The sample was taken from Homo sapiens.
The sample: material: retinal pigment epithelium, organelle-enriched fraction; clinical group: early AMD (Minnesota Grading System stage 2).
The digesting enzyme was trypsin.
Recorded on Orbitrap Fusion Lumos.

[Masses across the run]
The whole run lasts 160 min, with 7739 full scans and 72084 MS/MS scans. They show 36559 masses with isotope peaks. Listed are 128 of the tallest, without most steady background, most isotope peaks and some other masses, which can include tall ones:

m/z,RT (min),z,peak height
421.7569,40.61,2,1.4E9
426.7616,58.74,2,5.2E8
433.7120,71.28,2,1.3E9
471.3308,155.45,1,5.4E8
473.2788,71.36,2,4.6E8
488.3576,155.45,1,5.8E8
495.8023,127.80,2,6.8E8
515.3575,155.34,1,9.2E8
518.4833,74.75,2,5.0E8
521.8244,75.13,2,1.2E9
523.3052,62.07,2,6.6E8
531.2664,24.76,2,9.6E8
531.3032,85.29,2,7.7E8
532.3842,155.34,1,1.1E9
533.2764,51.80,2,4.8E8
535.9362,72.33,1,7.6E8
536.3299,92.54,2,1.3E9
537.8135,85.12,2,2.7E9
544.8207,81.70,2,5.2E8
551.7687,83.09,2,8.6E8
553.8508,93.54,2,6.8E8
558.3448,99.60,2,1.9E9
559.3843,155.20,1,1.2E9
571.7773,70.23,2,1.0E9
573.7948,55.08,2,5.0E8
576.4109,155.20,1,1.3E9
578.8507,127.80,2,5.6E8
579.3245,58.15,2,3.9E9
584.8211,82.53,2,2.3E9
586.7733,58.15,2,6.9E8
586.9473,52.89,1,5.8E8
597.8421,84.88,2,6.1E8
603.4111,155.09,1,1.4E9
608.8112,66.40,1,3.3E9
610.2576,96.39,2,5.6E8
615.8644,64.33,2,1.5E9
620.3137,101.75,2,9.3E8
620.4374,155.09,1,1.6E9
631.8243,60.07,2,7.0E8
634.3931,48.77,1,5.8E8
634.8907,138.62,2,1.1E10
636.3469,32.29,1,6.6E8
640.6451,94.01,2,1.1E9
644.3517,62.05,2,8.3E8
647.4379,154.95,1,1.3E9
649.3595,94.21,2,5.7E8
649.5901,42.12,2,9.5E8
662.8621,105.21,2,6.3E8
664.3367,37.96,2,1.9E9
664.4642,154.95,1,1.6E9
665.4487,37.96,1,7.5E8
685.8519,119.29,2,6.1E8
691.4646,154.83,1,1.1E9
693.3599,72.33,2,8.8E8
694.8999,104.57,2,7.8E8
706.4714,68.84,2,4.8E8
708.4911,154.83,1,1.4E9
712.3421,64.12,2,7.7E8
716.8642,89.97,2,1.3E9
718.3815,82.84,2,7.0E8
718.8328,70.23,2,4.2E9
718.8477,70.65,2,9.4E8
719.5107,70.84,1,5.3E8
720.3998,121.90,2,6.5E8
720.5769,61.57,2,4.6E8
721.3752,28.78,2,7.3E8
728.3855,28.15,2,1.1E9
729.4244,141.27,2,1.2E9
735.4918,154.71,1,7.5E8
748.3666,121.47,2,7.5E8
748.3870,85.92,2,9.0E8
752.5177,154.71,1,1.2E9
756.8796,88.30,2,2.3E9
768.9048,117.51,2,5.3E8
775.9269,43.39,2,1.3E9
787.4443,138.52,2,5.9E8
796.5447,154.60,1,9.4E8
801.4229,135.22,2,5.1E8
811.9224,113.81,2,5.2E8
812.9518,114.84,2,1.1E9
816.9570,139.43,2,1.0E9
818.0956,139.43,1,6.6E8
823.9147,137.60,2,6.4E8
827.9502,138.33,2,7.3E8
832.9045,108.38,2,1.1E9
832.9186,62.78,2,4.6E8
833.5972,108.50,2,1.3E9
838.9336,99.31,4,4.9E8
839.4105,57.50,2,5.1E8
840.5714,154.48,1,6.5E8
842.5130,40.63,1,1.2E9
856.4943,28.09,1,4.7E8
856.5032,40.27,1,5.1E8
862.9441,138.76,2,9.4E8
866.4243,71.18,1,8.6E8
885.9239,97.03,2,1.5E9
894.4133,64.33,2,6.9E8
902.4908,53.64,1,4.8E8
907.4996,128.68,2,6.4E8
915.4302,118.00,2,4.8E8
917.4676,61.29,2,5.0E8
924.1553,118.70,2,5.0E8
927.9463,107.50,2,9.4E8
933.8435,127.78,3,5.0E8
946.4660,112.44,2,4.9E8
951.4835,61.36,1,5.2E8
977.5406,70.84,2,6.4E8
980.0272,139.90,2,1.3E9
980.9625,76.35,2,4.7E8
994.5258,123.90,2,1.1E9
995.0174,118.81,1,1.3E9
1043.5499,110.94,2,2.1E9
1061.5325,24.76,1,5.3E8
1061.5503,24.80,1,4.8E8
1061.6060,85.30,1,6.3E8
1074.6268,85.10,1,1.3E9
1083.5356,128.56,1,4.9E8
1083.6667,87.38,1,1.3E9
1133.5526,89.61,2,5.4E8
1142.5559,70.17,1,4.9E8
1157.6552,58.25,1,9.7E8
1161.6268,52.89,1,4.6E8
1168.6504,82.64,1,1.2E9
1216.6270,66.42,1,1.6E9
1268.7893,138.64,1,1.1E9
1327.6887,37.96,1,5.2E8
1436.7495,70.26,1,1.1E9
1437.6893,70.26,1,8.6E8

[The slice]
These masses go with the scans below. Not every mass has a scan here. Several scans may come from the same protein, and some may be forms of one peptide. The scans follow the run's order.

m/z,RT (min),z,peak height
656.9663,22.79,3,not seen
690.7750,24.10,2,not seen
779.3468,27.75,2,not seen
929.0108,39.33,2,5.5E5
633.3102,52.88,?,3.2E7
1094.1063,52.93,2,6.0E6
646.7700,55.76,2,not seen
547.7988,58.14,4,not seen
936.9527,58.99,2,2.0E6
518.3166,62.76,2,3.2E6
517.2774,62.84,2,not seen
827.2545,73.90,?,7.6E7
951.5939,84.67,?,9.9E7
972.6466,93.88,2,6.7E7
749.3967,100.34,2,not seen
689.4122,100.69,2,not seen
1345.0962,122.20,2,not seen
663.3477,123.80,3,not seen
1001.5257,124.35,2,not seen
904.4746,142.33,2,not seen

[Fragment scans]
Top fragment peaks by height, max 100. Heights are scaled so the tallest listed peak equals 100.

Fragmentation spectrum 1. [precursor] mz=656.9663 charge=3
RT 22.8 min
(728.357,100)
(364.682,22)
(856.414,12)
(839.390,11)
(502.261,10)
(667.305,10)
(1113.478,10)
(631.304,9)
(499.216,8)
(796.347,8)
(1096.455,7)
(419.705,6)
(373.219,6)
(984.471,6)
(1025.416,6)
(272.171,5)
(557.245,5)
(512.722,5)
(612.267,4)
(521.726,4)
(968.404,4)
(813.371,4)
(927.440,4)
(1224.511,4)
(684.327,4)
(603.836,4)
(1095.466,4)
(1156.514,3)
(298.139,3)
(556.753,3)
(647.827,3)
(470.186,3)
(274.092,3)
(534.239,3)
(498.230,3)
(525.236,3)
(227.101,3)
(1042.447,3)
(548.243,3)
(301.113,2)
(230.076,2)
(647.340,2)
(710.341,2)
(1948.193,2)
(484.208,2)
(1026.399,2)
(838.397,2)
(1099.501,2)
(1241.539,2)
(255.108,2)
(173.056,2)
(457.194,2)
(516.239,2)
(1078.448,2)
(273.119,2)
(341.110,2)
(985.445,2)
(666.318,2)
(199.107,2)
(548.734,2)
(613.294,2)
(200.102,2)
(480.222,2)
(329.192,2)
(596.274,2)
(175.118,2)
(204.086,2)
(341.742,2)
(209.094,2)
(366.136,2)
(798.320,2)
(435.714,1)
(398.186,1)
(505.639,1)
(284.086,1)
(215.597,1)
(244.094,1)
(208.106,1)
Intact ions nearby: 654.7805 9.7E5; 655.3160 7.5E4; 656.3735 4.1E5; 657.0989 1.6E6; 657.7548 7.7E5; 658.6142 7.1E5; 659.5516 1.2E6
What each peak is: 175.118 is y1 +R | 272.171 is y2 +P | 373.219 is y3 +T | 502.261 is y4 +E | 631.304 is y5 +E | 728.357 is y6 +P | 364.682 is y6^2+ | 856.414 is y7 +Q | 984.471 is y9 +GA | 1099.501 is y10 +D | 1156.514 is y11 +G | 273.119 is b3 +QGS | 516.239 is b5 +KD | 613.294 is b6 +P | 684.327 is b7 +A | 813.371 is b8 +E | 1042.447 is b11 +GDG | 521.726 is b11^2+ | 1113.478 is b12 +A | 557.245 is b12^2+ | 1241.539 is b13 +Q | 710.341 is y6-H2O | 838.397 is y7-H2O | 839.390 is y7-NH3 | 419.705 is y7-H2O^2+ | 255.108 is b3-H2O | 498.230 is b5-H2O | 499.216 is b5-NH3 | 666.318 is b7-H2O | 667.305 is b7-NH3 | 796.347 is b8-NH3 | 398.186 is b8-H2O^2+ | 968.404 is b10-NH3 | 484.208 is b10-H2O^2+ | 1025.416 is b11-NH3 | 512.722 is b11-H2O^2+ | 1095.466 is b12-H2O | 1096.455 is b12-NH3 | 548.243 is b12-H2O^2+ | 548.734 is b12-NH3^2+ | 1224.511 is b13-NH3 | 612.267 is b13-H2O^2+ | 173.056 is int(GD) | 199.107 is int(TP) | 200.102 is int(AQ) | 209.094 is int(PE-H2O) | 227.101 is int(PE) | 230.076 is int(GDG) | 244.094 is int(DGA) | 298.139 is int(PAE) | 301.113 is int(GDGA) | 457.194 is int(PEET) | 470.186 is int(PAEGD)
Sequence: QGSKDPAEGDGAQPEETPR - almost certain, 99%

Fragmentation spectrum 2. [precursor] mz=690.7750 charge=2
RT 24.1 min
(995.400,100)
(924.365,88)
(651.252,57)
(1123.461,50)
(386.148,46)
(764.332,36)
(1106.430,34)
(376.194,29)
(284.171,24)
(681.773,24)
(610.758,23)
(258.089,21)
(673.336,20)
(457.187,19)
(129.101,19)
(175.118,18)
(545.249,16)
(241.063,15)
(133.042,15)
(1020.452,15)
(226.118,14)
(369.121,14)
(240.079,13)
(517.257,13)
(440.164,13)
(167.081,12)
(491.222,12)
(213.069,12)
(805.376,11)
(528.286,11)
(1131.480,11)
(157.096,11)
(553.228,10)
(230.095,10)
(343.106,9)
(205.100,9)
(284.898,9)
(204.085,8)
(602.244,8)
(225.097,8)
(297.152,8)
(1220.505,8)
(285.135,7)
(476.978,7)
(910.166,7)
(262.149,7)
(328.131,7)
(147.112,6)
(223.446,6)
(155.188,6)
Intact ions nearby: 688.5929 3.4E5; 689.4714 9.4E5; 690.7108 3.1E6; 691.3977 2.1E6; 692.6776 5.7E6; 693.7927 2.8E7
What each peak is: 175.118 is y1 +R | 262.149 is y2 +S | 376.194 is y3 +N | 491.222 is y4 +D | 651.252 is y5 +C[Carbamidomethyl] | 764.332 is y6 +I | 924.365 is y7 +C[Carbamidomethyl] | 995.400 is y8 +A | 1123.461 is y9 +Q | 1220.505 is y10 +P | 610.758 is y10^2+ | 258.089 is b2 +C[Carbamidomethyl]P | 386.148 is b3 +Q | 457.187 is b4 +A | 1106.430 is y9-NH3 | 553.228 is y9-H2O^2+ | 602.244 is y10-NH3^2+ | 240.079 is b2-H2O | 369.121 is b3-NH3 | 440.164 is b4-NH3 | 133.042 is a1 | 230.095 is a2 | 681.773 is precursor-H2O^2+ | 226.118 is int(PQ)
Sequence: C[Carbamidomethyl]PQAC[Carbamidomethyl]IC[Carbamidomethyl]DNSR - almost certain, 99%

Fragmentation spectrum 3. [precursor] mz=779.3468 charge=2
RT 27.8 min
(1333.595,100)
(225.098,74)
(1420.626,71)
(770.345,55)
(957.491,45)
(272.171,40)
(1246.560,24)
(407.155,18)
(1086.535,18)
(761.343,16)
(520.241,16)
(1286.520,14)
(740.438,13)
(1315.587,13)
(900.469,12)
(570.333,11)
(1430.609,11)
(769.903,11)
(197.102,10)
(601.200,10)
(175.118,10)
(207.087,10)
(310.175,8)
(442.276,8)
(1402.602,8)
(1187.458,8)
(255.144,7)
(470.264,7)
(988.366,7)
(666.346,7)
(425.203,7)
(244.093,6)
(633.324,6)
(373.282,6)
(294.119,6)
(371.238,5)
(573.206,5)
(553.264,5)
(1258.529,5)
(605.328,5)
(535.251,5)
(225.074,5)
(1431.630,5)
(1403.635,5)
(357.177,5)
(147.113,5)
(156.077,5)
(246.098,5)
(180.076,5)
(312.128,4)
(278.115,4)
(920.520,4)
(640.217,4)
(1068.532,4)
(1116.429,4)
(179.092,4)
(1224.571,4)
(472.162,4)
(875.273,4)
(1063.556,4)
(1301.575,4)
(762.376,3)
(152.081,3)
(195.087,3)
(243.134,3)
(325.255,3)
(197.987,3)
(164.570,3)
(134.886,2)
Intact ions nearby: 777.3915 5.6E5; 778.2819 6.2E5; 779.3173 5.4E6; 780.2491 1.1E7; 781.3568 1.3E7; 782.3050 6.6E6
What each peak is: 175.118 is y1 +R | 272.171 is y2 +P | 371.238 is y3 +V | 442.276 is y4 +A | 570.333 is y5 +Q | 740.438 is y7 +GL | 900.469 is y8 +C[Carbamidomethyl] | 957.491 is y9 +G | 1086.535 is y10 +E | 1246.560 is y11 +C[Carbamidomethyl] | 1333.595 is y12 +S | 1420.626 is y13 +S | 225.098 is b2 +HS | 312.128 is b3 +S | 472.162 is b4 +C[Carbamidomethyl] | 601.200 is b5 +E | 875.273 is b8 +GC[Carbamidomethyl]G | 988.366 is b9 +L | 1116.429 is b10 +Q | 1187.458 is b11 +A | 1286.520 is b12 +V | 255.144 is y2-NH3 | 1068.532 is y10-H2O | 535.251 is y10-NH3^2+ | 1315.587 is y12-H2O | 1402.602 is y13-H2O | 207.087 is b2-H2O | 294.119 is b3-H2O | 640.217 is b6-H2O | 197.102 is a2 | 573.206 is a5 | 1258.529 is a12 | 770.345 is precursor-H2O^2+
Sequence: HSSC[Carbamidomethyl]EGC[Carbamidomethyl]GLQAVPR - almost certain, 99%

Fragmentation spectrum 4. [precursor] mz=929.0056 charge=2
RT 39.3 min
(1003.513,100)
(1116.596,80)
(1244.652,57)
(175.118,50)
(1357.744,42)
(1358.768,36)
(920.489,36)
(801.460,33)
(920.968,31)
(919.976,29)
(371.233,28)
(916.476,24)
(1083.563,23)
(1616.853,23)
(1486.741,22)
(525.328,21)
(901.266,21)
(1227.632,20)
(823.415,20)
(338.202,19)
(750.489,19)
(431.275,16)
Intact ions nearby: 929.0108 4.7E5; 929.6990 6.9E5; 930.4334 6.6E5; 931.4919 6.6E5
What each peak is: 175.118 is y1 +R | 431.275 is y3 +QK | 801.460 is y6 +EQL | 916.476 is y7 +D | 1003.513 is y8 +S | 1116.596 is y9 +L | 1244.652 is y10 +Q | 1357.744 is y11 +L | 371.233 is b3 +LKE | 1227.632 is y10-NH3 | 920.489 is precursor-NH3^2+
Sequence: LKEELQLSDEQLQKR - almost certain, 99%

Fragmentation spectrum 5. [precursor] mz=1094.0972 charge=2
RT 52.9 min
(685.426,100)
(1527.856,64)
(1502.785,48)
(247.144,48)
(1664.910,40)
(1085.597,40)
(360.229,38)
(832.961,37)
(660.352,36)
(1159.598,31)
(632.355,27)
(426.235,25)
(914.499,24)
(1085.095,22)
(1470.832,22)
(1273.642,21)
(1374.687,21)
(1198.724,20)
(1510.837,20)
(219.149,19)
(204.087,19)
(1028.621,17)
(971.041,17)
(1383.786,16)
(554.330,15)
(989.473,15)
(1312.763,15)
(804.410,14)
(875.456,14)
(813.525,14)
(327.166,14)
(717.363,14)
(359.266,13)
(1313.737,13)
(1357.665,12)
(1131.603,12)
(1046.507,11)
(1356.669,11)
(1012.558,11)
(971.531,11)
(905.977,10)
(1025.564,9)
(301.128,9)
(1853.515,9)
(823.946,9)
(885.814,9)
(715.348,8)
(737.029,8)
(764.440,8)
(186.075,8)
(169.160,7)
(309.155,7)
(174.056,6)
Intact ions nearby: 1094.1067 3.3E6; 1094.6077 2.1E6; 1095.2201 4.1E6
What each peak is: 359.266 is y3 +VLK | 685.426 is y6 +PTQ | 813.525 is y7 +K | 1028.621 is y9 +NT | 1198.724 is y11 +GI | 1312.763 is y12 +N | 1383.786 is y13 +A | 1470.832 is y14 +S | 1527.856 is y15 +G | 764.440 is y15^2+ | 1664.910 is y16 +H | 832.961 is y16^2+ | 914.499 is y17^2+ +Y | 971.041 is y18^2+ +I | 247.144 is b2 +VF | 360.229 is b3 +I | 660.352 is b5 +YH | 717.363 is b6 +G | 804.410 is b7 +S | 875.456 is b8 +A | 989.473 is b9 +N | 1046.507 is b10 +G | 1159.598 is b11 +I | 1273.642 is b12 +N | 1374.687 is b13 +T | 1502.785 is b14 +K | 1510.837 is y15-NH3 | 823.946 is y16-H2O^2+ | 1356.669 is b13-H2O | 1357.665 is b13-NH3 | 905.977 is b17-H2O^2+ | 219.149 is a2 | 632.355 is a5 | 1131.603 is a11 | 1085.095 is precursor-H2O^2+ | 1085.597 is precursor-NH3^2+ | 301.128 is int(YH) | 309.155 is int(PTQ-H2O) | 327.166 is int(PTQ) | 426.235 is int(PTQV)
Sequence: VFIYHGSANGINTKPTQVLK - almost certain, 99%

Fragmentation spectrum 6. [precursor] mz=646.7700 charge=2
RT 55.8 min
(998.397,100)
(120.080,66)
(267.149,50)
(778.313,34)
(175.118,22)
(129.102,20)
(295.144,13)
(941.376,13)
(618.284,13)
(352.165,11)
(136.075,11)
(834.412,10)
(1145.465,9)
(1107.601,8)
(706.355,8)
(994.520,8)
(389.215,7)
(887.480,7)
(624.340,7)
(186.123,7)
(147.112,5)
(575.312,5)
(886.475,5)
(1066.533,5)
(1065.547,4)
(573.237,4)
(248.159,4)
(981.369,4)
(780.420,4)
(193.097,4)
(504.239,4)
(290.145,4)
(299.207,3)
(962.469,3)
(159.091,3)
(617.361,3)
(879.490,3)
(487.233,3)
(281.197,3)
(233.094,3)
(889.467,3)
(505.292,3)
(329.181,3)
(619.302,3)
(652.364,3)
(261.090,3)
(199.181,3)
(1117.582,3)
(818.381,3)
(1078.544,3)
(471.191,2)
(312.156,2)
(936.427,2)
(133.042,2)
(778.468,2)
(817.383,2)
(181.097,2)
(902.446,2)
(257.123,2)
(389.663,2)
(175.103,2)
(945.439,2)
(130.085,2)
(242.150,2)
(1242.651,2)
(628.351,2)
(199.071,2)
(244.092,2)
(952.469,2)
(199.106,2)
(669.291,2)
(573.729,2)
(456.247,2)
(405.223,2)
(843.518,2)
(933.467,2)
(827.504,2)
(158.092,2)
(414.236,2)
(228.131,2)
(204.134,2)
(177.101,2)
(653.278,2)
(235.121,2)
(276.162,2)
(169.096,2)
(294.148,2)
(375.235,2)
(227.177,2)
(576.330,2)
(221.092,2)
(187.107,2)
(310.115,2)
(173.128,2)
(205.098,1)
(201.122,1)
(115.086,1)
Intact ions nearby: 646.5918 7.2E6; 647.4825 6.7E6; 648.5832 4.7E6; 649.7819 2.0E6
What each peak is: 175.118 is y1 +R | 290.145 is y2 +D | 389.215 is y3 +V | 504.239 is y4 +D | 618.284 is y5 +N | 778.313 is y6 +C[Carbamidomethyl] | 389.663 is y6^2+ | 941.376 is y7 +Y | 471.191 is y7^2+ | 998.397 is y8 +G | 1145.465 is y9 +F | 573.237 is y9^2+ | 295.144 is b2 +FF | 352.165 is b3 +G | 158.092 is y1-NH3 | 981.369 is y8-NH3 | 267.149 is a2 | 177.101 is int(FG-CO) | 193.097 is int(GY-CO) | 205.098 is int(FG) | 221.092 is int(GY) | 120.080 is imm(F) | 133.042 is imm(C(cam)) | 136.075 is imm(Y)
Sequence: FFGYC[Carbamidomethyl]NDVDR - almost certain, 99%

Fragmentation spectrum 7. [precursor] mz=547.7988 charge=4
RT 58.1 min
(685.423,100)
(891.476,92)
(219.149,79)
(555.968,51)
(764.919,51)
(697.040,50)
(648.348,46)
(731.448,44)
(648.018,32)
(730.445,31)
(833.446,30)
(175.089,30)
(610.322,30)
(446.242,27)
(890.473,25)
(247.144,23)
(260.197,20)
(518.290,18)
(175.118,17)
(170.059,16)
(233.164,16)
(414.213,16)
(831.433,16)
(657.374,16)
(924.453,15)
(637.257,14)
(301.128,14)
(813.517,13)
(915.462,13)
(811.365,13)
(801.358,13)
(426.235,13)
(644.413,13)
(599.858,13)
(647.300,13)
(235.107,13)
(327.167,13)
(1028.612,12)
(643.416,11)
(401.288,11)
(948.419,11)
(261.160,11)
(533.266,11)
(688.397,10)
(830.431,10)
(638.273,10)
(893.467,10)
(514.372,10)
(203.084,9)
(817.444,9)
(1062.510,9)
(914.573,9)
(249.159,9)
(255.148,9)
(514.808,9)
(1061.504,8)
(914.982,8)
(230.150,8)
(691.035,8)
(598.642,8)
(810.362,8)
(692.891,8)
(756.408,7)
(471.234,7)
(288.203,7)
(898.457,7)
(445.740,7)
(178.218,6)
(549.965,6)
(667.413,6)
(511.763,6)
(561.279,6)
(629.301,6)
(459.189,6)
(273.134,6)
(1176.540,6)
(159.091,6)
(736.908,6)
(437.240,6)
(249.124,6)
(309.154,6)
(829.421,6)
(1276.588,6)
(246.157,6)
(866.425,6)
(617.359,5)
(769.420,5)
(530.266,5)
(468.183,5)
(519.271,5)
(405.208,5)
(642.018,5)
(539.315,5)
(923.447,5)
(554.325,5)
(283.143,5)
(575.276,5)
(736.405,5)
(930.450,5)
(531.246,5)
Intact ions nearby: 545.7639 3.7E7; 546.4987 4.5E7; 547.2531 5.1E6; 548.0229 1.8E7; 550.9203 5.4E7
Compared with scan 5, this peptide measures about 0.99 Da heavier. Shared peaks include scan 5's b2, y6, y7 and y9. Shifted by that mass, divided by the ion's charge: scan 5's y15^2+ to 764.919, y16^2+ to 833.446, y17^2+ to 914.982.
What each peak is: 260.197 is y2 +LK | 685.423 is y6 | 813.517 is y7 +K | 914.573 is y8 +T | 1028.612 is y9 +N | 514.808 is y9^2+ | 599.858 is y11^2+ +GI | 657.374 is y12^2+ +N[Deamidated] | 692.891 is y13^2+ +A | 736.405 is y14^2+ +S | 764.919 is y15^2+ +G | 833.446 is y16^2+ +H | 555.968 is y16^3+ | 914.982 is y17^2+ +Y | 610.322 is y17^3+ | 648.018 is y18^3+ +I | 697.040 is y19^3+ +F | 247.144 is b2 +VF | 915.462 is b17^2+ | 667.413 is y6-H2O | 756.408 is y15-NH3^2+ | 629.301 is b12-NH3^2+ | 219.149 is a2 | 309.154 is int(PTQ-H2O) | 327.167 is int(PTQ) | 414.213 is int(IYH) | 426.235 is int(PTQV) | 471.234 is int(IYHG) | 539.315 is int(PTQVL) | 561.279 is int(FIYH) | 648.348 is y18^3+ iso1 | 736.908 is y14^2+ iso1
Sequence: VFIYHGSAN[Deamidated]GINTKPTQVLK - almost certain, 99%

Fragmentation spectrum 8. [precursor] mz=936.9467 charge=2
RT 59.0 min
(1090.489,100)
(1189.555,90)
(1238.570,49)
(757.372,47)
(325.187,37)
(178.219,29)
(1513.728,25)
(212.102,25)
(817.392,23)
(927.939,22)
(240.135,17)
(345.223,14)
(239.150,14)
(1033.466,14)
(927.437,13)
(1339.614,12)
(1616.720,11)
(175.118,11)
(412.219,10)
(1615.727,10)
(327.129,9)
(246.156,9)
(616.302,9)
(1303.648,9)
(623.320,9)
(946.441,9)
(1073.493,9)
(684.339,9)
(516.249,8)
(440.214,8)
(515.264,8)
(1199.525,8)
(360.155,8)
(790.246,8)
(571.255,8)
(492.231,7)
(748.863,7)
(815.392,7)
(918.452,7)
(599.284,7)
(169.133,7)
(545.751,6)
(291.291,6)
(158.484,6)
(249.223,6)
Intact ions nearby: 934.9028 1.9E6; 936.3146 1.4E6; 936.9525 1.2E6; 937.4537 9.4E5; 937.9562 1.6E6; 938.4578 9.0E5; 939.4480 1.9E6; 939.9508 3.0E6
What each peak is: 175.118 is y1 +R | 246.156 is y2 +A | 345.223 is y3 +V | 623.320 is y5 +YD | 817.392 is y6 +H[Carbamidomethyl] | 946.441 is y7 +E | 1033.466 is y8 +S | 1090.489 is y9 +G | 545.751 is y9^2+ | 1189.555 is y10 +V | 1513.728 is y13 +PNI | 757.372 is y13^2+ | 360.155 is b3 +IMD | 571.255 is b5 +PN | 684.339 is b6 +I | 748.863 is y13-NH3^2+ | 927.939 is precursor-H2O^2+ | 212.102 is int(PN) | 325.187 is int(PNI) | 327.129 is int(DPN) | 440.214 is int(DPNI)
Sequence: IMDPNIVGSEH[Carbamidomethyl]YDVAR - more likely than not, 75%

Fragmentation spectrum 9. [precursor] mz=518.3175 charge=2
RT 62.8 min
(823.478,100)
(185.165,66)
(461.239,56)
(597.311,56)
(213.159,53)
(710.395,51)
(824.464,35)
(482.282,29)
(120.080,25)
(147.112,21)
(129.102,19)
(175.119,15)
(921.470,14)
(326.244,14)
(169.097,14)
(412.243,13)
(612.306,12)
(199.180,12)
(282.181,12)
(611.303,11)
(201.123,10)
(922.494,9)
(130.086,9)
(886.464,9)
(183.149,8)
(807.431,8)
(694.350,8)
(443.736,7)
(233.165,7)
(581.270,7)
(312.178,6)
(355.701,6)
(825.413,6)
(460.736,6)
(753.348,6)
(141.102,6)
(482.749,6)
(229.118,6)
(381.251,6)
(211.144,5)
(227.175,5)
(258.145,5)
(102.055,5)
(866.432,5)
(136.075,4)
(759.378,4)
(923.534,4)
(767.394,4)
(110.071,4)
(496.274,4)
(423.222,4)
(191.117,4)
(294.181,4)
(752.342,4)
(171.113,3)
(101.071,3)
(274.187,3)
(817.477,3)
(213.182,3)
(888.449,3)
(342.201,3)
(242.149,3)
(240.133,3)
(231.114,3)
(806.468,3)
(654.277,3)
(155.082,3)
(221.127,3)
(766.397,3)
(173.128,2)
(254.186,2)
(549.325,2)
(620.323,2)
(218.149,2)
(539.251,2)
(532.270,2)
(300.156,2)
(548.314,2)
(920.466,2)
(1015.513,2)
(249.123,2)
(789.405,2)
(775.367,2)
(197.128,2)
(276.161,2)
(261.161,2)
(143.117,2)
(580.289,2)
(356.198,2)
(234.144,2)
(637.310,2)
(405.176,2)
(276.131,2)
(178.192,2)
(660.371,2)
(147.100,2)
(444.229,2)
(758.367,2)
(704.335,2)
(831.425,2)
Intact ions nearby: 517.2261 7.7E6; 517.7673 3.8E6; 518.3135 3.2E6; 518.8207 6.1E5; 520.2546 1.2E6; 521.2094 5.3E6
What each peak is: 175.119 is y1 +R | 312.178 is y2 +H | 482.282 is y4 +GI | 597.311 is y5 +D | 710.395 is y6 +L | 355.701 is y6^2+ | 823.478 is y7 +L | 412.243 is y7^2+ | 213.159 is b2 +LV | 326.244 is b3 +L | 580.289 is y5-NH3 | 185.165 is a2 | 143.117 is int(GI-CO) | 171.113 is int(GI) | 199.180 is int(LL-CO) | 227.175 is int(LL) | 110.071 is imm(H)
Sequence: LVLLDGIHR - almost certain, 99%
Likely interfering peptide: DILIQYDR (2+, m/z 518.28): 229.118 is b2 | 342.201 is b3 | 581.270 is y4 | 694.350 is y5 | 807.431 is y6

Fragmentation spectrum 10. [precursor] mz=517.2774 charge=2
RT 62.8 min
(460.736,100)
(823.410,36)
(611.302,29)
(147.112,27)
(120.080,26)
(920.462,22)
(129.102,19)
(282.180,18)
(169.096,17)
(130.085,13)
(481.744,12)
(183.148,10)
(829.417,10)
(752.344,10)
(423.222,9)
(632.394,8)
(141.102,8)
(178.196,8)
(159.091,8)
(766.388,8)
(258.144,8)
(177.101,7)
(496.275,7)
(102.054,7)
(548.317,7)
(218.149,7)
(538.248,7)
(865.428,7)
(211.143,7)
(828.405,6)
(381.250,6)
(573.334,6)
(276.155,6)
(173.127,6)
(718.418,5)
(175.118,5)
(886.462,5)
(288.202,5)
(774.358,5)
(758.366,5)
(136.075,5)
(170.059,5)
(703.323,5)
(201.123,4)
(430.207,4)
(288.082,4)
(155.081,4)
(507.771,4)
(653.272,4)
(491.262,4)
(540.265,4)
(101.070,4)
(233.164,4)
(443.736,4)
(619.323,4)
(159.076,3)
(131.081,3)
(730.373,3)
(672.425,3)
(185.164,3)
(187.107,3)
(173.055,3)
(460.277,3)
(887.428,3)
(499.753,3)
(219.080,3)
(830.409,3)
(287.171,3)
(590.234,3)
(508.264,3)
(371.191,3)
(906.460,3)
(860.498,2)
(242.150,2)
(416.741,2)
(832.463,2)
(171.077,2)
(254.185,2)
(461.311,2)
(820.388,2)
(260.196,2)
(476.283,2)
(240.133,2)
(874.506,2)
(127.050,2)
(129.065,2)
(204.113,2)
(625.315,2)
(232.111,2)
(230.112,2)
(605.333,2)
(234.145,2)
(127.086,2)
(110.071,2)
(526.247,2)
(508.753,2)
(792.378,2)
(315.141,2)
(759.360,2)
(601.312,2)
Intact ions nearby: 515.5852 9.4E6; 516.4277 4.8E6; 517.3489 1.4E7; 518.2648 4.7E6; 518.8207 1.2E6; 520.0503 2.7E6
What each peak is: 147.112 is y1 +K | 218.149 is y2 +A | 491.262 is y4 +C[Carbamidomethyl]L | 619.323 is y5 +Q | 766.388 is y6 +F | 823.410 is y7 +G | 920.462 is y8 +P | 460.736 is y8^2+ | 211.143 is b2 +IP | 703.323 is b6 | 129.102 is y1-H2O | 130.085 is y1-NH3 | 201.123 is y2-NH3 | 183.148 is a2 | 127.086 is int(PG-CO) | 155.081 is int(PG) | 430.207 is int(PGFQ) | 590.234 is int(PGFQC[Carbamidomethyl]) | 101.070 is imm(Q) | 120.080 is imm(F)
Sequence: IPGFQC[Carbamidomethyl]LAK - almost certain, 99%

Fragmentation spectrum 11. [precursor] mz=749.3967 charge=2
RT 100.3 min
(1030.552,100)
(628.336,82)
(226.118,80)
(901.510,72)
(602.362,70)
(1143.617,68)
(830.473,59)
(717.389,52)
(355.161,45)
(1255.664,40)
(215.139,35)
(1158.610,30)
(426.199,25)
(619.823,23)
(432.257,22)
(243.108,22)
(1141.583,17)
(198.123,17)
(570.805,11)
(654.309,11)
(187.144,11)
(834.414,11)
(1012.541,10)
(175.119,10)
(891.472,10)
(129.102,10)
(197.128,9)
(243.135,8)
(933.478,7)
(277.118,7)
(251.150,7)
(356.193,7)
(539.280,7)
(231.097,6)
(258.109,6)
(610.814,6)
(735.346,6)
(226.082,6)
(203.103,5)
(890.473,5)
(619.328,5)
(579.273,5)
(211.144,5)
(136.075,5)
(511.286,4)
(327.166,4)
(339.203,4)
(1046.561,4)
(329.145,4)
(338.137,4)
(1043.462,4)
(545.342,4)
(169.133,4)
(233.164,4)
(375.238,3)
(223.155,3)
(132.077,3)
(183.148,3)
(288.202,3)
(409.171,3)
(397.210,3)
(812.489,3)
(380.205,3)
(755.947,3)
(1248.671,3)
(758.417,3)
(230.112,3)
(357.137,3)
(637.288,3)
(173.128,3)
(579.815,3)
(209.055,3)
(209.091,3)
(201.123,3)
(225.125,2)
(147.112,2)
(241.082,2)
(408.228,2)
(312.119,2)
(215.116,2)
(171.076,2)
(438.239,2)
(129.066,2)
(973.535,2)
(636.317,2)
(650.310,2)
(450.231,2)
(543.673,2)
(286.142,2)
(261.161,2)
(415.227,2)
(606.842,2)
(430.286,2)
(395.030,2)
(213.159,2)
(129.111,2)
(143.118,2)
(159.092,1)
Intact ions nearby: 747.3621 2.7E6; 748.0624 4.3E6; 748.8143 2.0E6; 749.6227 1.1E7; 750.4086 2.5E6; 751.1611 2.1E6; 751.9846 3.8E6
What each peak is: 175.119 is y1 +R | 288.202 is y2 +L | 375.238 is y3 +S | 432.257 is y4 +G | 545.342 is y5 +L | 602.362 is y6 +G | 717.389 is y7 +D | 830.473 is y8 +L | 901.510 is y9 +A | 1030.552 is y10 +E | 1158.610 is y11 +Q | 579.815 is y11^2+ | 1255.664 is y12 +P | 628.336 is y12^2+ | 243.135 is b2 +EL | 415.227 is y4-NH3 | 1012.541 is y10-H2O | 1141.583 is y11-NH3 | 570.805 is y11-H2O^2+ | 619.328 is y12-H2O^2+ | 619.823 is y12-NH3^2+ | 225.125 is b2-H2O | 450.231 is b4-H2O | 579.273 is b5-H2O | 650.310 is b6-H2O | 215.139 is a2 | 173.128 is int(SL-CO) | 183.148 is int(LP-CO) | 198.123 is int(PQ-CO) | 201.123 is int(SL) | 211.144 is int(LP) | 226.118 is int(PQ) | 230.112 is int(QE-CO) | 258.109 is int(QE) | 286.142 is int(LDG) | 329.145 is int(QEA) | 339.203 is int(LPQ) | 355.161 is int(PQE) | 426.199 is int(PQEA) | 539.280 is int(PQEAL) | 654.309 is int(PQEALD)
Sequence: ELPQEALDGLGSLR - almost certain, 99%

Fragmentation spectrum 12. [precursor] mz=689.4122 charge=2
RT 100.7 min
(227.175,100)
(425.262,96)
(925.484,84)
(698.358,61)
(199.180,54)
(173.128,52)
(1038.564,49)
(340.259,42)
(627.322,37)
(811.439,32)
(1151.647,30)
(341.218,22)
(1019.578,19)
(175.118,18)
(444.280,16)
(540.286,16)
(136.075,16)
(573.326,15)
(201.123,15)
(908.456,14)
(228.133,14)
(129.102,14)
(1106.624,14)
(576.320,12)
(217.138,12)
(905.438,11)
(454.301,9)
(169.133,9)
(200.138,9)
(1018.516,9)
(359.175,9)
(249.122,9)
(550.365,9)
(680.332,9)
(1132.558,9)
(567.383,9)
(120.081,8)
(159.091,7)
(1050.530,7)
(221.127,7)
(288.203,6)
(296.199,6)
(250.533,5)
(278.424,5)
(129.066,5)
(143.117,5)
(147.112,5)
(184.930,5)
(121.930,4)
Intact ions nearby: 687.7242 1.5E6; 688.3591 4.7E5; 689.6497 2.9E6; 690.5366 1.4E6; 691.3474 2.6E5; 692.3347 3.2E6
What each peak is: 175.118 is y1 +R | 288.203 is y2 +L | 425.262 is y3 +H | 540.286 is y4 +N[Deamidated] | 627.322 is y5 +S | 698.358 is y6 +A | 811.439 is y7 +L | 925.484 is y8 +N | 1038.564 is y9 +L | 1151.647 is y10 +L | 576.320 is y10^2+ | 227.175 is b2 +LL | 340.259 is b3 +L | 567.383 is b5 +LN | 908.456 is y8-NH3 | 550.365 is b5-NH3 | 199.180 is a2 | 200.138 is int(LN-CO) | 228.133 is int(LN) | 341.218 is int(LLN) | 454.301 is int(LLLN)
Sequence: LLLLNLASN[Deamidated]HLR - almost certain, 99%

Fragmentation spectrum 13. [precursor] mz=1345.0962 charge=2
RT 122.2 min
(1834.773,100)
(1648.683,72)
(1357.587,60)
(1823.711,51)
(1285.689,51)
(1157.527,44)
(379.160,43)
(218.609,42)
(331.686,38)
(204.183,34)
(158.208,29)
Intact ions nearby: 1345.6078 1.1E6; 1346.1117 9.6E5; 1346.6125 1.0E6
What each peak is: 1357.587 is y12 | 1648.683 is y15 +GAY | 1834.773 is y17 +GE | 379.160 is b3 +YTN
Sequence: YTNLSYIGEGAYGMVC[Carbamidomethyl]SAYDNVNK - about even, 60%

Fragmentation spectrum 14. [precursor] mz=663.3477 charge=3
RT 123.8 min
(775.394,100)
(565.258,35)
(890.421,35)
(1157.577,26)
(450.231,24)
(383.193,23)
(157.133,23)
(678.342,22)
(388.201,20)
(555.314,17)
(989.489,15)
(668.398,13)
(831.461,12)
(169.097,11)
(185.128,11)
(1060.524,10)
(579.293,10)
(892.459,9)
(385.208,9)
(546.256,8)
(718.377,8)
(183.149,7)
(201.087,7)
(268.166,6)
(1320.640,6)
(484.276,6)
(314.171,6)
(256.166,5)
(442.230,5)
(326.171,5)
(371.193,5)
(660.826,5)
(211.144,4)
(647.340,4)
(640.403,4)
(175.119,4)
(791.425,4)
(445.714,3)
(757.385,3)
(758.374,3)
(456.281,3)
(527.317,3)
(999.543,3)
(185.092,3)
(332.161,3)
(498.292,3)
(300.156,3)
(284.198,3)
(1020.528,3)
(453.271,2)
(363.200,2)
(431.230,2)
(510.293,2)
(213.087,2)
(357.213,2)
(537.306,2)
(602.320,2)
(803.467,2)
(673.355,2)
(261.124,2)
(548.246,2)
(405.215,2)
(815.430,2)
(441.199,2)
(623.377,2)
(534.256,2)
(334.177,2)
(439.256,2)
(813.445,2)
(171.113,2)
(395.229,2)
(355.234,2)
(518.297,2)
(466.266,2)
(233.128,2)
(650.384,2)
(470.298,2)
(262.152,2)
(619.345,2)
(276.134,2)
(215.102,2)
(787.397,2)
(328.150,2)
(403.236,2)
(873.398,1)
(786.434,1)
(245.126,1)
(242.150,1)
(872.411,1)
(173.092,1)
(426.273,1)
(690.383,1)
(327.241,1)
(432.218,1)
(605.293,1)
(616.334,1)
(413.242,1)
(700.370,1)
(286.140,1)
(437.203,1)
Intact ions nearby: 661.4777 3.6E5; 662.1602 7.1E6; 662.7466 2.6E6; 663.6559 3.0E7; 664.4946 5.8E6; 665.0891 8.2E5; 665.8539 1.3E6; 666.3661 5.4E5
What each peak is: 175.119 is y1 +R | 262.152 is y2 +S | 363.200 is y3 +T | 450.231 is y4 +S | 565.258 is y5 +D | 678.342 is y6 +L | 775.394 is y7 +P | 388.201 is y7^2+ | 890.421 is y8 +D | 445.714 is y8^2+ | 989.489 is y9 +V | 1060.524 is y10 +A | 1157.577 is y11 +P | 579.293 is y11^2+ | 1320.640 is y12 +Y | 660.826 is y12^2+ | 185.128 is b2 +AI | 256.166 is b3 +A | 385.208 is b4 +E | 498.292 is b5 +L | 555.314 is b6 +G | 668.398 is b7 +I | 831.461 is b8 +Y | 999.543 is b10 +PA | 245.126 is y2-NH3 | 432.218 is y4-H2O | 757.385 is y7-H2O | 758.374 is y7-NH3 | 872.411 is y8-H2O | 873.398 is y8-NH3 | 437.203 is y8-NH3^2+ | 537.306 is b6-H2O | 650.384 is b7-H2O | 813.445 is b8-H2O | 157.133 is a2 | 357.213 is a4 | 470.298 is a5 | 527.317 is a6 | 640.403 is a7 | 803.467 is a8 | 169.097 is int(PA) | 171.113 is int(LG) | 173.092 is int(AE-CO) | 183.149 is int(PL-CO) | 185.092 is int(DP-CO) | 201.087 is int(AE) | 211.144 is int(PL) | 213.087 is int(DP) | 215.102 is int(VD) | 233.128 is int(YP-CO) | 261.124 is int(YP) | 268.166 is int(PAV) | 284.198 is int(LGI) | 286.140 is int(AVD) | 300.156 is int(ELG) | 314.171 is int(IAE) | 326.171 is int(DPL) | 332.161 is int(YPA) | 334.177 is int(GIY) | 371.193 is int(AELG) | 383.193 is int(PAVD) | 413.242 is int(ELGI) | 431.230 is int(GIYP) | 441.199 is int(DPLD)
Sequence: AIAELGIYPAVDPLDSTSR - almost certain, 99%

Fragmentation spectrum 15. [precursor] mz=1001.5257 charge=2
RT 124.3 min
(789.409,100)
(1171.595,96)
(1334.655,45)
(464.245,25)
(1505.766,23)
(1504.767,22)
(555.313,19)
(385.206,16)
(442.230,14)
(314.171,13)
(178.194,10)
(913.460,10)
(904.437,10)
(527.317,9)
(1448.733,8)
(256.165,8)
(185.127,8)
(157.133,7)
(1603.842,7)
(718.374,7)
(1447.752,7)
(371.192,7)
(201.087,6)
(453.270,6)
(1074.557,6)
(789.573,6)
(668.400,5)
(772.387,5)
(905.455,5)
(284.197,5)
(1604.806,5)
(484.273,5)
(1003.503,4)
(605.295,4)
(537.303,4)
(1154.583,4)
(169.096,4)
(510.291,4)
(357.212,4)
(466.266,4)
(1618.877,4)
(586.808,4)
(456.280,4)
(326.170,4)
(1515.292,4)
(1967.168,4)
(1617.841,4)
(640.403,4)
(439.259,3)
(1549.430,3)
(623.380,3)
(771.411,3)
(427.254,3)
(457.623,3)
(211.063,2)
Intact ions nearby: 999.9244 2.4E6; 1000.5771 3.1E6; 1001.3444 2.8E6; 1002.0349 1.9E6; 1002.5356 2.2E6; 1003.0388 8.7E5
Compared with scan 14, the neutral mass is about 14.02 Da heavier. Recurring here: scan 14's b2, b3, b4, b6 and b7. Shifted by that mass: that scan's y4 to 464.245, y7 to 789.409, y8 to 904.437, y9 to 1003.503, y11 to 1171.595.
What each peak is: 464.245 is y4 | 789.409 is y7 +PLD | 904.437 is y8 +D | 1003.503 is y9 +V | 1171.595 is y11 +PA | 1334.655 is y12 +Y | 1447.752 is y13 +I | 1504.767 is y14 +G | 1617.841 is y15 +L | 185.127 is b2 +AI | 256.165 is b3 +A | 385.206 is b4 +E | 555.313 is b6 +LG | 668.400 is b7 +I | 772.387 is y7-NH3 | 1154.583 is y11-NH3 | 537.303 is b6-H2O | 157.133 is a2 | 357.212 is a4 | 527.317 is a6 | 640.403 is a7 | 169.096 is int(PA) | 201.087 is int(AE) | 284.197 is int(LGI) | 314.171 is int(IAE) | 326.170 is int(DPL) | 371.192 is int(AELG) | 427.254 is int(IAEL) | 1505.766 is y14 iso1
Sequence: AIAELGIYPAVDPLDSTSR[Methyl] - highly likely, 85%

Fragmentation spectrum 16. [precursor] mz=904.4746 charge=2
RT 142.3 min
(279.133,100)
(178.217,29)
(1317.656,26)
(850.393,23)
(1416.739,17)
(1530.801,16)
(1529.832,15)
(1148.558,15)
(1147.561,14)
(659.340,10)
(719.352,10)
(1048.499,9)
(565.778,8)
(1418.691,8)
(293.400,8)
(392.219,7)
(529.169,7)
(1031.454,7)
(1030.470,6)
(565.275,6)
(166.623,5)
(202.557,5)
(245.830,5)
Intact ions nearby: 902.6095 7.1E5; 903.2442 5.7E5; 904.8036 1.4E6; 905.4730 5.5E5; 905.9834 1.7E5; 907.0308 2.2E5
What each peak is: 279.133 is y2 +PY | 392.219 is y3 +I | 719.352 is b6 | 850.393 is b7 +M | 1048.499 is b9 +PT | 1147.561 is b10 +V | 1317.656 is b12 +LG | 659.340 is b12^2+ | 1416.739 is b13 +V | 1529.832 is b14 +I | 1030.470 is b9-H2O | 565.275 is b10-H2O^2+ | 565.778 is b10-H2O^2+ iso1 | 1148.558 is b10 iso1
Sequence: TLYHGFMPTVLGVIPY - highly likely, 90%

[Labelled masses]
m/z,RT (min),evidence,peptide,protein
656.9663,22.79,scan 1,QGSKDPAEGDGAQPEETPR,GANAB
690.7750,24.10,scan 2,C[Carbamidomethyl]PQAC[Carbamidomethyl]IC[Carbamidomethyl]DNSR,CHADL
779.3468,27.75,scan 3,HSSC[Carbamidomethyl]EGC[Carbamidomethyl]GLQAVPR,CHADL
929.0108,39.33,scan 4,LKEELQLSDEQLQKR,VWA8
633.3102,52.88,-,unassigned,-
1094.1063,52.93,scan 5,VFIYHGSANGINTKPTQVLK,ITGA6
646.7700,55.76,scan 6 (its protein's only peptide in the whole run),FFGYC[Carbamidomethyl]NDVDR,CMC2 (rests on one peptide)
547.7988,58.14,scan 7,VFIYHGSAN[Deamidated]GINTKPTQVLK,ITGA6
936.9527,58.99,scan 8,IMDPNIVGSEH[Carbamidomethyl]YDVAR (uncertain),"ATP5F1B, if the peptide is right"
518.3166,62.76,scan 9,LVLLDGIHR,VWA8
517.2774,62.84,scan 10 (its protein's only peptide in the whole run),IPGFQC[Carbamidomethyl]LAK,RBBP9 (rests on one peptide)
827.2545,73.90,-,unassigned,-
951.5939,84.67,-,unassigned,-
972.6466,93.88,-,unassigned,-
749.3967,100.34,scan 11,ELPQEALDGLGSLR,CHADL
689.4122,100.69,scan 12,LLLLNLASN[Deamidated]HLR,CHADL
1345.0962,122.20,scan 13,YTNLSYIGEGAYGMVC[Carbamidomethyl]SAYDNVNK (uncertain),"MAPK1, if the peptide is right"
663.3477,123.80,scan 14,AIAELGIYPAVDPLDSTSR,ATP5F1B
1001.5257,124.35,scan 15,AIAELGIYPAVDPLDSTSR[Methyl],ATP5F1B
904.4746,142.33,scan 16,TLYHGFMPTVLGVIPY,SLC25A42

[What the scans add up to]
- Scans 2, 3, 11 and 12: 4 peptides of Chondroadherin-like protein (CHADL, Q6NUI6). These scans cover residues 33-43, 112-137 and 408-421 of its 762 residues.
- Scans 4 and 9: 2 peptides of von Willebrand factor A domain-containing protein 8 (VWA8, A3KMH1). These scans cover residues 510-518 and 553-567 of its 1905 residues.